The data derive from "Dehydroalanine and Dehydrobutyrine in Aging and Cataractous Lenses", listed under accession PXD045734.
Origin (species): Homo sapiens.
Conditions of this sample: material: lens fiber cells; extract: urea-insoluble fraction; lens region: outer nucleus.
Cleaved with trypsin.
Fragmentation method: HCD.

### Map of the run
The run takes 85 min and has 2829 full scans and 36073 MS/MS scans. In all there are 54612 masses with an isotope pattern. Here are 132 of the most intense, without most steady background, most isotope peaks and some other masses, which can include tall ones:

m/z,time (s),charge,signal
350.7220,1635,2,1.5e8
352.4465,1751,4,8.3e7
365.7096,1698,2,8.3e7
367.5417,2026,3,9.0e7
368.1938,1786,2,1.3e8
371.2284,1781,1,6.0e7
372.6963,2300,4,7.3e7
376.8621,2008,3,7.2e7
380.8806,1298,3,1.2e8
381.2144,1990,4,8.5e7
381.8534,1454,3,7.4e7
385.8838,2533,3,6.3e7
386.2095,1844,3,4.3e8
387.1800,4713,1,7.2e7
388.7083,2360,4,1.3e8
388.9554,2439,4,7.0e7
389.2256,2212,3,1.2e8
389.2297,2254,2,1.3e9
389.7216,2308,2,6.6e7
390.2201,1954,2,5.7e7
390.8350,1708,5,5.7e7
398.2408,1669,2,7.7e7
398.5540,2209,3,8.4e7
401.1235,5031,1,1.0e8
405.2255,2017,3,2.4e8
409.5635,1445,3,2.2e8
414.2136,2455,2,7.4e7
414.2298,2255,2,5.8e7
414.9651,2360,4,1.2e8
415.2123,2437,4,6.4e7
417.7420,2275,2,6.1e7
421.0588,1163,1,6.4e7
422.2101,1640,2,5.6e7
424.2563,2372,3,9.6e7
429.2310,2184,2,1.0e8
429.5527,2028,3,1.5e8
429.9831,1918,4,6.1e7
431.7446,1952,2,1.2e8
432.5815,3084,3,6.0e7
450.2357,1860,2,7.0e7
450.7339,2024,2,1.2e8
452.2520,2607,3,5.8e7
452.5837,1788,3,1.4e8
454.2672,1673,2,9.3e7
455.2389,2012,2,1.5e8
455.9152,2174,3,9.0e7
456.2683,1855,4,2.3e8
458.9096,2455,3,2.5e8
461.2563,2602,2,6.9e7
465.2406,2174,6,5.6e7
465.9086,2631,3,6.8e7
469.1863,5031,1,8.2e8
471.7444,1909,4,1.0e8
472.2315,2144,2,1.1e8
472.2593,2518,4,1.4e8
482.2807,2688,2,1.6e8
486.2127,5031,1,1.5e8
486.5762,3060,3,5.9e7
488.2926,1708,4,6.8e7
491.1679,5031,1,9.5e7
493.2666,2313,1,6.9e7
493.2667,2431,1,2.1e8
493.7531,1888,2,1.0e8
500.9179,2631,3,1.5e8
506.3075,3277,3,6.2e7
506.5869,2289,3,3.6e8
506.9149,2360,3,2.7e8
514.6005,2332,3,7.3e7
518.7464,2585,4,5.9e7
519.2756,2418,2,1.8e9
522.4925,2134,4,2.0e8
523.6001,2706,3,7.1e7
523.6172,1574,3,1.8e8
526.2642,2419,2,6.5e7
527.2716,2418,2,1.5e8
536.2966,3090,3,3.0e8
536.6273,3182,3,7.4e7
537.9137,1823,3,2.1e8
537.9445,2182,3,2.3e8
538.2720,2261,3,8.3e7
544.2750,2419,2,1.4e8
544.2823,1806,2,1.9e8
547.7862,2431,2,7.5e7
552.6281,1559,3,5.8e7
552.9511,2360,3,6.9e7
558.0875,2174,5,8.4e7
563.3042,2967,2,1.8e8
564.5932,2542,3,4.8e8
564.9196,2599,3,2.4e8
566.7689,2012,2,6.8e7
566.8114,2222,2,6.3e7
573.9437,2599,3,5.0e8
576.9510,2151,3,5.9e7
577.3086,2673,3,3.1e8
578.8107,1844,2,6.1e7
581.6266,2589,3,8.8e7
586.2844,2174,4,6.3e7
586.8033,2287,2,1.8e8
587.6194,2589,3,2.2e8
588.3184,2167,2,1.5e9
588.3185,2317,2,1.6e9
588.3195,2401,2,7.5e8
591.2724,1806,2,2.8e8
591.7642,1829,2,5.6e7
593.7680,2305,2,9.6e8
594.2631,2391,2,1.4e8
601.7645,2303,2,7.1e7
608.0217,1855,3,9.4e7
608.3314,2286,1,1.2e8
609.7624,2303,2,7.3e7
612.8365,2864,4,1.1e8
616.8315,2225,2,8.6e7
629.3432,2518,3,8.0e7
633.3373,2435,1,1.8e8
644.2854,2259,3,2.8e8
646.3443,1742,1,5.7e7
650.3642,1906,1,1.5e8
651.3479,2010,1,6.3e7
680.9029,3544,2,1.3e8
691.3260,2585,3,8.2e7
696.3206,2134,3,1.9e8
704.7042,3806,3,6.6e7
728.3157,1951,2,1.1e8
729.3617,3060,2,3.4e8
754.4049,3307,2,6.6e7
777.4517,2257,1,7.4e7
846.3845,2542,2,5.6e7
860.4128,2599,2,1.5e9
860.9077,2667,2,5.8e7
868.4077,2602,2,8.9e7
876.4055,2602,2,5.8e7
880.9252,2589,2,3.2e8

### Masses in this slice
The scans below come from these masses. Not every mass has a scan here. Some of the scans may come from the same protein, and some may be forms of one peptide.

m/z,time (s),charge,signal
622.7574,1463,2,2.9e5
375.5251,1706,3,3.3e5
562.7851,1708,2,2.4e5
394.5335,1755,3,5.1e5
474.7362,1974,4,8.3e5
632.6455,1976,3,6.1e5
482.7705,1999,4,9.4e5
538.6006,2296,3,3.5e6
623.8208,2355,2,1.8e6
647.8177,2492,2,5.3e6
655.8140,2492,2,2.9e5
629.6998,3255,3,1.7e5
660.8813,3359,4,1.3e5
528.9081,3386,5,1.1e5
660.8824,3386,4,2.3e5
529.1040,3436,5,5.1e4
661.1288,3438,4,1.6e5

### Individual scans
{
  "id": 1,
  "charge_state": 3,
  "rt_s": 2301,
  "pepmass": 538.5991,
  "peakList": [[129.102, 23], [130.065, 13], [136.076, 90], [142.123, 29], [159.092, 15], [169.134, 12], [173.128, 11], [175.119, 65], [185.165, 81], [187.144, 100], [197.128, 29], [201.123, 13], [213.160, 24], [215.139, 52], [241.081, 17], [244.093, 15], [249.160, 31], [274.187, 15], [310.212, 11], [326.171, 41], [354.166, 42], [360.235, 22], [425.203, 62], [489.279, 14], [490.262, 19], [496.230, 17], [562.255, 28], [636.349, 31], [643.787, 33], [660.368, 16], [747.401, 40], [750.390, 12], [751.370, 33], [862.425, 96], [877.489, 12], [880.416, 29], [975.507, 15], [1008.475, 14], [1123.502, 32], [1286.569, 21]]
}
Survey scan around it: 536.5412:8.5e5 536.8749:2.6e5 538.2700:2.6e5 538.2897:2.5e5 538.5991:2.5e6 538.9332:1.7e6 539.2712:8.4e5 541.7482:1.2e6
Fragment ions: 175.119 -> y1; 360.235 -> y3; 489.279 -> y4; 636.349 -> y5; 751.370 -> y6; 880.416 -> y7; 1008.475 -> y8; 1123.502 -> y9; 562.255 -> y9^2+; 1286.569 -> y10; 643.787 -> y10^2+; 215.139 -> b2; 496.230 -> y8-17^2+; 197.128 -> b2-18; 310.212 -> b3-18; 187.144 -> a2; 244.093 -> internal DQ; 136.076 -> imm. Y
Likeliest peptide: ITIYDQEN[Deamidated]FQ[Deamidated]GKR
Assignment confidence: 0.90
Other candidates: ITIYDQ[Deamidated]ENFQ[Deamidated]GKR (prob. 0.05)
The peaks do not settle the modification site.

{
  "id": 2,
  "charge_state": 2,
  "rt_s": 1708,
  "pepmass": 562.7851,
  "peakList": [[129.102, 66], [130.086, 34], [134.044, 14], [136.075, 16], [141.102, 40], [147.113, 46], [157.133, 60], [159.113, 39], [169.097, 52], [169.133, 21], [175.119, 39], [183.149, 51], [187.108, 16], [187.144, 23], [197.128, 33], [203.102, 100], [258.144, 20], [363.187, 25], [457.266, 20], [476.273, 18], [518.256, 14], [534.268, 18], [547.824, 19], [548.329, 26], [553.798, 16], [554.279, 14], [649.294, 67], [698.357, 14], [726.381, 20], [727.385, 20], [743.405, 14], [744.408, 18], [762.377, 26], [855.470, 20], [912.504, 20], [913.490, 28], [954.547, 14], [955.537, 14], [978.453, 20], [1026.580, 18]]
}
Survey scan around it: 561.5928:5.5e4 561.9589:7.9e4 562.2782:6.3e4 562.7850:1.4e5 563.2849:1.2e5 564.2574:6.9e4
Fragment ions: 147.113 -> y1; 363.187 -> y3; 476.273 -> y4; 534.268 -> b4; 649.294 -> b5; 762.377 -> b6; 978.453 -> b8; 129.102 -> y1-18; 130.086 -> y1-17; 258.144 -> y2-18
Likeliest peptide: RTFEDISEK
Assignment confidence: 0.99

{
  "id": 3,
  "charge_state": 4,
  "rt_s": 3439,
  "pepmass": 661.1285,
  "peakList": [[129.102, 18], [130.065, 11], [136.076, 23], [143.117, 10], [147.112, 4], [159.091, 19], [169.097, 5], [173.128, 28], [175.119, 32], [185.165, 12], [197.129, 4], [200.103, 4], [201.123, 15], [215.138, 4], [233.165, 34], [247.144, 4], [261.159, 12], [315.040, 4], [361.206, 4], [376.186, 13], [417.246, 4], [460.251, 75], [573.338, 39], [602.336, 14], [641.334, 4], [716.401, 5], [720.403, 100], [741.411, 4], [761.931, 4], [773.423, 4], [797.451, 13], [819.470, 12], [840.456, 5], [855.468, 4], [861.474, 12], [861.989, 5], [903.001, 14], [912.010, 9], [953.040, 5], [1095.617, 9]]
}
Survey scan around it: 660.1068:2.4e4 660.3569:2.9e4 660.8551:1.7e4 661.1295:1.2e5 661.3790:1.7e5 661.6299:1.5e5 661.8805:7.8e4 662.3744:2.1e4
Fragment ions: 175.119 -> y1; 460.251 -> y4; 573.338 -> y5; 720.403 -> y6; 819.470 -> y7; 261.159 -> b2; 376.186 -> b3; 1095.617 -> b9; 761.931 -> b13^2+; 797.451 -> b14^2+; 861.474 -> b15^2+; 912.010 -> b16^2+; 903.001 -> b16-18^2+; 233.165 -> a2; 173.128 -> internal TV-28; 200.103 -> internal AQ; 201.123 -> internal TV; 247.144 -> internal VF; 417.246 -> internal VFLG
Likeliest peptide: LFDIHKQ[Deamidated]VLKEGIAQTVFLGLN[Deamidated]R
Assignment confidence: 0.90

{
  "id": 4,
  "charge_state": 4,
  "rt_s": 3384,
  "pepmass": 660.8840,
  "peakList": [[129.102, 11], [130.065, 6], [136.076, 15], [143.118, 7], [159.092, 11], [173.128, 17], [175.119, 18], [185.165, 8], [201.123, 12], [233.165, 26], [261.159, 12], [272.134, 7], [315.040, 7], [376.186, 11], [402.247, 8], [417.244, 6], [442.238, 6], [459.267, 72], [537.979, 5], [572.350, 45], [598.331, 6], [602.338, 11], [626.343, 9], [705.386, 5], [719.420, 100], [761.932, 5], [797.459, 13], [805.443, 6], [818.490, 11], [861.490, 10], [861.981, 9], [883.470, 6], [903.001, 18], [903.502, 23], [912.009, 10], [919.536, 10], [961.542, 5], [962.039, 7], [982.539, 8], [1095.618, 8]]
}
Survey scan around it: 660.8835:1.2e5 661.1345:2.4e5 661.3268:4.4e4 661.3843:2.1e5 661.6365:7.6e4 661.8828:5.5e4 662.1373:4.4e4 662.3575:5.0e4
Compared with scan 3, the neutral mass is about 0.98 Da lighter. The peaks in common include scan 3's b2, b3, b9, b13^2+, b14^2+, b15^2+, b16^2+ and y1. Shifted by that mass: scan 3's y4 to 459.267, y5 to 572.350, y6 to 719.420, y7 to 818.490.
Fragment ions: 175.119 -> y1; 402.247 -> y3; 459.267 -> y4; 572.350 -> y5; 719.420 -> y6; 818.490 -> y7; 919.536 -> y8; 261.159 -> b2; 376.186 -> b3; 883.470 -> b7; 442.238 -> b7^2+; 982.539 -> b8; 1095.618 -> b9; 705.386 -> b12^2+; 761.932 -> b13^2+; 797.459 -> b14^2+; 861.490 -> b15^2+; 912.009 -> b16^2+; 961.542 -> b17^2+; 272.134 -> y2-17; 903.001 -> b16-18^2+; 903.502 -> b16-17^2+; 233.165 -> a2; 173.128 -> internal TV-28; 201.123 -> internal TV; 962.039 -> b17^2+ isotope
Likeliest peptide: LFDIHKQ[Deamidated]VLKEGIAQTVFLGLNR
Assignment confidence: 0.90

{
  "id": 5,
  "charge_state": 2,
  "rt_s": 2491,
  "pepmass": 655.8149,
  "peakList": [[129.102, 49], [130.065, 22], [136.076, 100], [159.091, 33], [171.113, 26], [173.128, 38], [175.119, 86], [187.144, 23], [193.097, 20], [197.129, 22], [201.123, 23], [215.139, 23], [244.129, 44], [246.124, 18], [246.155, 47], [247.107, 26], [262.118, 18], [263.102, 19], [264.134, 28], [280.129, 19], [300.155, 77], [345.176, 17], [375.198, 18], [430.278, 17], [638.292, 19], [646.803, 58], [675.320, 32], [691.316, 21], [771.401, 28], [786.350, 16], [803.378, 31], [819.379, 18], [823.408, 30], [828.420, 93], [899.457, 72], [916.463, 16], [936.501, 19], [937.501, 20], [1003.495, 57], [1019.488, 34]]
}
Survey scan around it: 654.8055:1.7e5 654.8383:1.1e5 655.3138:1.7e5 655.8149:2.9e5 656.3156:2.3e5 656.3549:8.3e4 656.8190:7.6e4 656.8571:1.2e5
Fragment ions: nothing assigned
Likeliest peptide: unassigned

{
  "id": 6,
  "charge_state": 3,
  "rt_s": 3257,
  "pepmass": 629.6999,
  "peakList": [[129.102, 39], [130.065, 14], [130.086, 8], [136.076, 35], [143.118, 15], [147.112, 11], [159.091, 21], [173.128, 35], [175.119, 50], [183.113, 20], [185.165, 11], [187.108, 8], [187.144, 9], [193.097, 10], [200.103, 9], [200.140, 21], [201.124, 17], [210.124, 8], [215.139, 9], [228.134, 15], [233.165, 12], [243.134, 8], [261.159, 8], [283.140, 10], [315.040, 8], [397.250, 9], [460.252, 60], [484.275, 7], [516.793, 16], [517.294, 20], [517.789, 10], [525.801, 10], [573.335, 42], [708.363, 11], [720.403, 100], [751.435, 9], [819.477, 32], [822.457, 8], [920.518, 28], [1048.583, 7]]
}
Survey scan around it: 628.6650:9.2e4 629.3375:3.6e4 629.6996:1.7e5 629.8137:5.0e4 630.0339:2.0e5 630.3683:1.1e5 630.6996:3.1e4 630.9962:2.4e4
Relative to scan 3, the neutral mass is about 754.41 Da lighter. Shared peaks include that scan's y1, y4, y5, y6 and y7.
Fragment ions: 175.119 -> y1; 460.252 -> y4; 573.335 -> y5; 720.403 -> y6; 819.477 -> y7; 920.518 -> y8; 1048.583 -> y9; 228.134 -> b2; 210.124 -> b2-18; 751.435 -> b7-17; 525.801 -> b10-18^2+; 200.140 -> a2; 173.128 -> internal TV-28; 183.113 -> internal TV-18; 200.103 -> internal AQ; 201.124 -> internal TV; 233.165 -> internal FL-28; 261.159 -> internal FL
Likeliest peptide: QVLKEGIAQTVFLGLN[Deamidated]R
Assignment confidence: 0.98

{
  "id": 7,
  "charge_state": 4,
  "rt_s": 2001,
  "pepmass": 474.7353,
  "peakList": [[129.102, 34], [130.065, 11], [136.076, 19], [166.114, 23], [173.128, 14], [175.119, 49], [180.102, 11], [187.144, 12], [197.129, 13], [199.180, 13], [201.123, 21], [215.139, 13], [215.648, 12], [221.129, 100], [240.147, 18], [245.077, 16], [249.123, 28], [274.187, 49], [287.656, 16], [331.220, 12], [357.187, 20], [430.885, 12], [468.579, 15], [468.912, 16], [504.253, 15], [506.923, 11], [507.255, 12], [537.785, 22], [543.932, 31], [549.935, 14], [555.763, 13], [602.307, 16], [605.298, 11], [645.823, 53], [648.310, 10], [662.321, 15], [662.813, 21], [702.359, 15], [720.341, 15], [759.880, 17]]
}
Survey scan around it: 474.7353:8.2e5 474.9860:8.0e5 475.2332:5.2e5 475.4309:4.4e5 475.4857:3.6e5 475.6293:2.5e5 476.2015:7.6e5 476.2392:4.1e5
Fragment ions: 175.119 -> y1; 331.220 -> y2; 166.114 -> y2^2+; 287.656 -> y4^2+; 537.785 -> y9^2+; 602.307 -> y10^2+; 645.823 -> y11^2+; 430.885 -> y11^3+; 702.359 -> y12^2+; 468.579 -> y12^3+; 759.880 -> y13^2+; 506.923 -> y13^3+; 549.935 -> y14^3+; 249.123 -> b2; 221.129 -> a2; 173.128 -> internal IS-28; 201.123 -> internal IS; 245.077 -> internal ED; 468.912 -> y12^3+ isotope; 507.255 -> y13^3+ isotope
Likeliest peptide: TFEDISEKGSLDQDRR
Assignment confidence: 0.99

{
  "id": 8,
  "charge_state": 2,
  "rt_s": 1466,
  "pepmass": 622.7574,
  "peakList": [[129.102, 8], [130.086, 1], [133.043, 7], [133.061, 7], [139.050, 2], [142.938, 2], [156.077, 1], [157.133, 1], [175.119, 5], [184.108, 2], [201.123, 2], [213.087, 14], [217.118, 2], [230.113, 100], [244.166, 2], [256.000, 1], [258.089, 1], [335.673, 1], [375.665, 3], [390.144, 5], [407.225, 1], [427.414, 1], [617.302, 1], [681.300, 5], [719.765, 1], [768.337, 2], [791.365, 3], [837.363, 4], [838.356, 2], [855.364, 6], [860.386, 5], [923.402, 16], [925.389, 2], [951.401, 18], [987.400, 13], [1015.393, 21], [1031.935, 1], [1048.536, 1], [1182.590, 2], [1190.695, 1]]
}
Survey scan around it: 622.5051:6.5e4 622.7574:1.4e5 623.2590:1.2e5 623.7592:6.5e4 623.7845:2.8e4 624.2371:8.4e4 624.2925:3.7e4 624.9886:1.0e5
Fragment ions: 133.061 -> y1; 230.113 -> y2; 390.144 -> y3; 681.300 -> b5; 768.337 -> b6; 855.364 -> b7; 1015.393 -> b8; 213.087 -> y2-17; 617.302 -> b5-64; 375.665 -> b6-18^2+; 791.365 -> b7-64; 837.363 -> b7-18; 951.401 -> b8-64; 987.400 -> a8; 258.089 -> internal C[Carbamidomethyl]P; 133.043 -> imm. C(cam)
Likeliest peptide: RM[Oxidation]EFTSSC[Carbamidomethyl]PN
Assignment confidence: 0.99

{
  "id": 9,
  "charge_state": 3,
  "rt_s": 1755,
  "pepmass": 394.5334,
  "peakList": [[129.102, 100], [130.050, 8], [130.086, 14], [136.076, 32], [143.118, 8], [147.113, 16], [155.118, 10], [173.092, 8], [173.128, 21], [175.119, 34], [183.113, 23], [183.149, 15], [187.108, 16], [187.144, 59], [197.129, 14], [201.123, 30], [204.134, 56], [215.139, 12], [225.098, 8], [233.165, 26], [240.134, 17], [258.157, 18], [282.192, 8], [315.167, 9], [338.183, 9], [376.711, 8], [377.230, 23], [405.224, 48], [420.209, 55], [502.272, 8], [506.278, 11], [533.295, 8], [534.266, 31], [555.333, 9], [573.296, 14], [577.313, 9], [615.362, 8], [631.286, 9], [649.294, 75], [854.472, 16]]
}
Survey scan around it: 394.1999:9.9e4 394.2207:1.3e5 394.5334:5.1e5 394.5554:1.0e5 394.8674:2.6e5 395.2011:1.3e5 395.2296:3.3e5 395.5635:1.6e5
Compared with scan 2, this peptide measures about 57.02 Da heavier. Shared peaks include that scan's b4, b5 and y1. Shifted by that mass: scan 2's y3 to 420.209, y4 to 533.295.
Fragment ions: 147.113 -> y1; 420.209 -> y3; 533.295 -> y4; 258.157 -> b2; 405.224 -> b3; 534.266 -> b4; 649.294 -> b5; 129.102 -> y1-18; 130.086 -> y1-17; 315.167 -> y2-18; 631.286 -> b5-18; 377.230 -> a3
Likeliest peptide: RTFEDISE[Carbamidomethyl]K
Assignment confidence: 0.70
Other candidates: anything else (prob. 0.30)

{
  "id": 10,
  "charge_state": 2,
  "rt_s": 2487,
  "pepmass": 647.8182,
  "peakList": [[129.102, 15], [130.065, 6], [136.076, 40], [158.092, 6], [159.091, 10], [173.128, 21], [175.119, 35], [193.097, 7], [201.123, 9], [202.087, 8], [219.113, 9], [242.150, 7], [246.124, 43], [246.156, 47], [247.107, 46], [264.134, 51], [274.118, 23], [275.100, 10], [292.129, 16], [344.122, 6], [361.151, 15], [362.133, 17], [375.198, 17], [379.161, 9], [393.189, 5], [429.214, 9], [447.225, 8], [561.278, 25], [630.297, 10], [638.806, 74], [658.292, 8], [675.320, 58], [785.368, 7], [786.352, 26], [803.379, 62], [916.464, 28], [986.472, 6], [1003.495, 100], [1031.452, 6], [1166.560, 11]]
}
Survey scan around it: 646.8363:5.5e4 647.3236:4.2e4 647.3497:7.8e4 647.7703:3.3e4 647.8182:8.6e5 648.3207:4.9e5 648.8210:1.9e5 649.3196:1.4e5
Fragment ions: 175.119 -> y1; 246.156 -> y2; 375.198 -> y3; 561.278 -> y4; 675.320 -> y5; 803.379 -> y6; 916.464 -> y7; 1003.495 -> y8; 1166.560 -> y9; 292.129 -> b2; 379.161 -> b3; 158.092 -> y1-17; 658.292 -> y5-17; 785.368 -> y6-18; 786.352 -> y6-17; 393.189 -> y6-18^2+; 986.472 -> y8-17; 274.118 -> b2-18; 275.100 -> b2-17; 361.151 -> b3-18; 362.133 -> b3-17; 1031.452 -> b8-18; 264.134 -> a2; 638.806 -> prec-18^2+; 173.128 -> internal SL-28; 201.123 -> internal SL; 242.150 -> internal LQ; 136.076 -> imm. Y; 159.091 -> imm. W
Likeliest peptide: QYSLQNWEAR
Assignment confidence: 0.99

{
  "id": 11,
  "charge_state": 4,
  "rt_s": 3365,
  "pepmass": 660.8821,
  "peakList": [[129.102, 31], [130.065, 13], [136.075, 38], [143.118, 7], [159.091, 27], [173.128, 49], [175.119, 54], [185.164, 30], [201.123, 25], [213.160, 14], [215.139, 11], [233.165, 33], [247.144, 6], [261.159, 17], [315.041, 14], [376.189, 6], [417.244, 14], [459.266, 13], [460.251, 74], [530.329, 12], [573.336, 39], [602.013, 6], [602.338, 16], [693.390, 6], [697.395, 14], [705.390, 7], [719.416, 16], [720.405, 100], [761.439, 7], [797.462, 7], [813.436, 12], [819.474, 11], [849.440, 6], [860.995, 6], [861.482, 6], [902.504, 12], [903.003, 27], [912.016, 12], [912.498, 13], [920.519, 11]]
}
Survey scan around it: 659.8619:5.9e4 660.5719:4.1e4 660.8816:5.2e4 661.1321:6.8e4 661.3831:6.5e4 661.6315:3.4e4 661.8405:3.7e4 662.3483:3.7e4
Same precursor as scan 4 and at about the same time. A modification may sit on another residue here, which would move the fragments between the two sites. The peaks in common include scan 4's b2, b3 and y1.
Fragment ions: 175.119 -> y1; 460.251 -> y4; 573.336 -> y5; 720.405 -> y6; 819.474 -> y7; 920.519 -> y8; 261.159 -> b2; 376.189 -> b3; 761.439 -> b13^2+; 860.995 -> b15^2+; 902.504 -> y8-18; 903.003 -> b16-17^2+; 233.165 -> a2; 173.128 -> internal TV-28; 185.164 -> internal VL-28; 201.123 -> internal TV; 213.160 -> internal VL; 247.144 -> internal VF
Likeliest peptide: LFDIHKQVLKEGIAQTVFLGLN[Deamidated]R
Assignment confidence: 0.90

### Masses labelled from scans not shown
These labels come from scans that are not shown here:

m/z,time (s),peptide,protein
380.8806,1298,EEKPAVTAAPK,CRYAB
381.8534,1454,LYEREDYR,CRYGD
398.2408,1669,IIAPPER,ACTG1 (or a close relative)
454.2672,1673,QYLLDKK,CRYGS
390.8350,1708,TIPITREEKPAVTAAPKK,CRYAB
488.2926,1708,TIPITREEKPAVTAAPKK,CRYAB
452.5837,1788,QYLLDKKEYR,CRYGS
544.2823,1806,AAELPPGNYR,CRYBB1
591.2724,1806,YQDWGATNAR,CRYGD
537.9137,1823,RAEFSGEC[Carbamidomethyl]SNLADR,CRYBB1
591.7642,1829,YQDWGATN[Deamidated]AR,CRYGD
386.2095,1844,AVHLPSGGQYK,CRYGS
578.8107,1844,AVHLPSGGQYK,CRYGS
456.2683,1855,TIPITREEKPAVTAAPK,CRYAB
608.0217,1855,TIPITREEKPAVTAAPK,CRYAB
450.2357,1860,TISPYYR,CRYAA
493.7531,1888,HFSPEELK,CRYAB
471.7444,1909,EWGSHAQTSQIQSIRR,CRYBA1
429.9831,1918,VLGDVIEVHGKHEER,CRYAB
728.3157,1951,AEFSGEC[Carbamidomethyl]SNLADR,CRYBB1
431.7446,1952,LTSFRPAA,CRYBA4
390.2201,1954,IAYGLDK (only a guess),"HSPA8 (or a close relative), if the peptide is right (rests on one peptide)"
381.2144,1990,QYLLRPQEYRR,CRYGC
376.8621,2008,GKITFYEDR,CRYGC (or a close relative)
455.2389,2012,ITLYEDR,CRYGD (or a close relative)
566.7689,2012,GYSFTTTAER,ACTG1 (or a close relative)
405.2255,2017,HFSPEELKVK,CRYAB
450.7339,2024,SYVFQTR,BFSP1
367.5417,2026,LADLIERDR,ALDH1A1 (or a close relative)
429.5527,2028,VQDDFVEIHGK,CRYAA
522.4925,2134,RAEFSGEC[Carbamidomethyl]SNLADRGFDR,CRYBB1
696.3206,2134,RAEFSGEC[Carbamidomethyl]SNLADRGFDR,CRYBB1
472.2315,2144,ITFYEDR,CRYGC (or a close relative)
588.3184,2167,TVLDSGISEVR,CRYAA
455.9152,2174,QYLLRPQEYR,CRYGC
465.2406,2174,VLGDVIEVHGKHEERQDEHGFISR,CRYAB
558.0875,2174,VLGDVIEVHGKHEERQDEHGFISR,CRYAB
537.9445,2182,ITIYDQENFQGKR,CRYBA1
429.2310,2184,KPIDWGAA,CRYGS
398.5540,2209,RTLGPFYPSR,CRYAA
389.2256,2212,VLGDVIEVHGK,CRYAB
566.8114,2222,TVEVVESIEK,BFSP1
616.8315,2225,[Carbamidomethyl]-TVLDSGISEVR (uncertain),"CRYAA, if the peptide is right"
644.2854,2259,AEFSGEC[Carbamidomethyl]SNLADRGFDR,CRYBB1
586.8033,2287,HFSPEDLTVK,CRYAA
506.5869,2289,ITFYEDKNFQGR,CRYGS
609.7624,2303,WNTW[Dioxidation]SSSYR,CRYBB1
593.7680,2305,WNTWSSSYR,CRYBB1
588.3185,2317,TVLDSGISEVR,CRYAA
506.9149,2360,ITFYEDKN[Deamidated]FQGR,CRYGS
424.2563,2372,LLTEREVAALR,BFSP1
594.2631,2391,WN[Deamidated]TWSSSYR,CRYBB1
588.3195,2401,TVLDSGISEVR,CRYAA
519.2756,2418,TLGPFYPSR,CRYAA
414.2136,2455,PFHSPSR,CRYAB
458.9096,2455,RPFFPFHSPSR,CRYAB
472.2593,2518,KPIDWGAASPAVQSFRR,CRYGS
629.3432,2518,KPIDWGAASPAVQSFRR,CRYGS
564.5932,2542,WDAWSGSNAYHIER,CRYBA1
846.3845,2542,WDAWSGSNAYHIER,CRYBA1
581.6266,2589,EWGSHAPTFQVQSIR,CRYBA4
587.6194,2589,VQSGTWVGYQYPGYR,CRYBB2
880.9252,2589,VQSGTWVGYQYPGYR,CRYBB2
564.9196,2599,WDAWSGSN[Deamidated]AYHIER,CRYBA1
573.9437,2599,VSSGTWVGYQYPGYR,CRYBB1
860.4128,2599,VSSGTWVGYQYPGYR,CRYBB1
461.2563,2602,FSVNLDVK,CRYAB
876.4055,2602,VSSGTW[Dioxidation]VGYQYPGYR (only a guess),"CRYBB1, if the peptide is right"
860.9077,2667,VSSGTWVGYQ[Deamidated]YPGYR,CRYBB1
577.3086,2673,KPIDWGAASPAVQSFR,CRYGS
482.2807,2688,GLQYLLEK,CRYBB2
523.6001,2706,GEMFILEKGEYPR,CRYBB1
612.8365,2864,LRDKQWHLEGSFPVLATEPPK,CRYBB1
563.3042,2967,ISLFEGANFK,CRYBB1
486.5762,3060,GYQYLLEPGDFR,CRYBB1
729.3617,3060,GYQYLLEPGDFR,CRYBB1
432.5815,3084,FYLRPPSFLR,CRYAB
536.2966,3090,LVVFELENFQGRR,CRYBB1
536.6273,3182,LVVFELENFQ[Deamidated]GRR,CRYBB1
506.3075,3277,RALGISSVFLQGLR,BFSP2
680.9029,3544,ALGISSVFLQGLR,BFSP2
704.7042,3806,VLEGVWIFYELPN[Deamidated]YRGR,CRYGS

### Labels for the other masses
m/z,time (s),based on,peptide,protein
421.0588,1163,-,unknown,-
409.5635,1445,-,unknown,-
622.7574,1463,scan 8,RM[Oxidation]EFTSSC[Carbamidomethyl]PN,CRYBA1
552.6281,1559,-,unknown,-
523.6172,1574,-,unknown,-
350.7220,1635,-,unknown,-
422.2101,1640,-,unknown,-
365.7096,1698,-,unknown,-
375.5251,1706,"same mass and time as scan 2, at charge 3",RTFEDISEK,GSS
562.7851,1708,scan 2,RTFEDISEK,GSS
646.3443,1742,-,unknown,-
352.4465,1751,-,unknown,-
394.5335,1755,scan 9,RTFEDISE[Carbamidomethyl]K (uncertain),"GSS, if the peptide is right"
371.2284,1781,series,"probably an ethoxylated polymer, one of a series 44.026 Da apart in neutral mass",-
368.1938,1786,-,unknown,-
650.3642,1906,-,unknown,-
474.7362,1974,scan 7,TFEDISEKGSLDQDRR,GSS
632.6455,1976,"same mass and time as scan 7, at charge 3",TFEDISEKGSLDQDRR,GSS
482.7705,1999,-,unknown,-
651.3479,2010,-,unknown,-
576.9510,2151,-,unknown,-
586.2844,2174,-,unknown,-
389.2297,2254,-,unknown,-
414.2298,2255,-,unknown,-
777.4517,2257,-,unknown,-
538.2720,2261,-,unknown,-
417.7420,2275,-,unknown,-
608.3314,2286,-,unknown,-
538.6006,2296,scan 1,ITIYDQEN[Deamidated]FQ[Deamidated]GKR (site uncertain),CRYBA1
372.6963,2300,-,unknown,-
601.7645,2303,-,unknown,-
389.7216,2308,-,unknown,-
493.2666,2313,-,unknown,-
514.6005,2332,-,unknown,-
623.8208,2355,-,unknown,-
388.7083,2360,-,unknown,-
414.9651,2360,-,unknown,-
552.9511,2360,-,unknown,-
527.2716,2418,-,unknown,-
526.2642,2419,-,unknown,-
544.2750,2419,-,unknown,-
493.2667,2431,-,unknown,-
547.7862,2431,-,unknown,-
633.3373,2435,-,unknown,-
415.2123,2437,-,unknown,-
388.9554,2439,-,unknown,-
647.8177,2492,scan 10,QYSLQNWEAR,GSS
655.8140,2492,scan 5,unknown,-
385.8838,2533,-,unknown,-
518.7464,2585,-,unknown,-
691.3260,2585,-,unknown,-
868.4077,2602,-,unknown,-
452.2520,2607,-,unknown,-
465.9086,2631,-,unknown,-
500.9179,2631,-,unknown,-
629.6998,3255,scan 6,QVLKEGIAQTVFLGLN[Deamidated]R,GSS
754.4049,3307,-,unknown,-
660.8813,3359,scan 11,LFDIHKQVLKEGIAQTVFLGLN[Deamidated]R,GSS
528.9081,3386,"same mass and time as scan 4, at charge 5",LFDIHKQ[Deamidated]VLKEGIAQTVFLGLNR,GSS
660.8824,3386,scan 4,LFDIHKQ[Deamidated]VLKEGIAQTVFLGLNR,GSS
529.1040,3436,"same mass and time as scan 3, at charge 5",LFDIHKQ[Deamidated]VLKEGIAQTVFLGLN[Deamidated]R,GSS
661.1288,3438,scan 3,LFDIHKQ[Deamidated]VLKEGIAQTVFLGLN[Deamidated]R,GSS
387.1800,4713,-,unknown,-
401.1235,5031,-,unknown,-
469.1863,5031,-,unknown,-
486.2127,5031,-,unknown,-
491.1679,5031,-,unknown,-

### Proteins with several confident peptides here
- Scans 1 and 8: 2 peptides of Beta-crystallin A3 (CRYBA1, P05813). These scans cover residues 33-54 of its 215 residues.
- Scans 2, 3, 4, 6, 7, 10 and 11: 5 peptides of Glutathione synthetase (GSS, P48637). These scans cover residues 103-125, 237-253 and 274-283 of its 474 residues. Scan 9 may belong here too.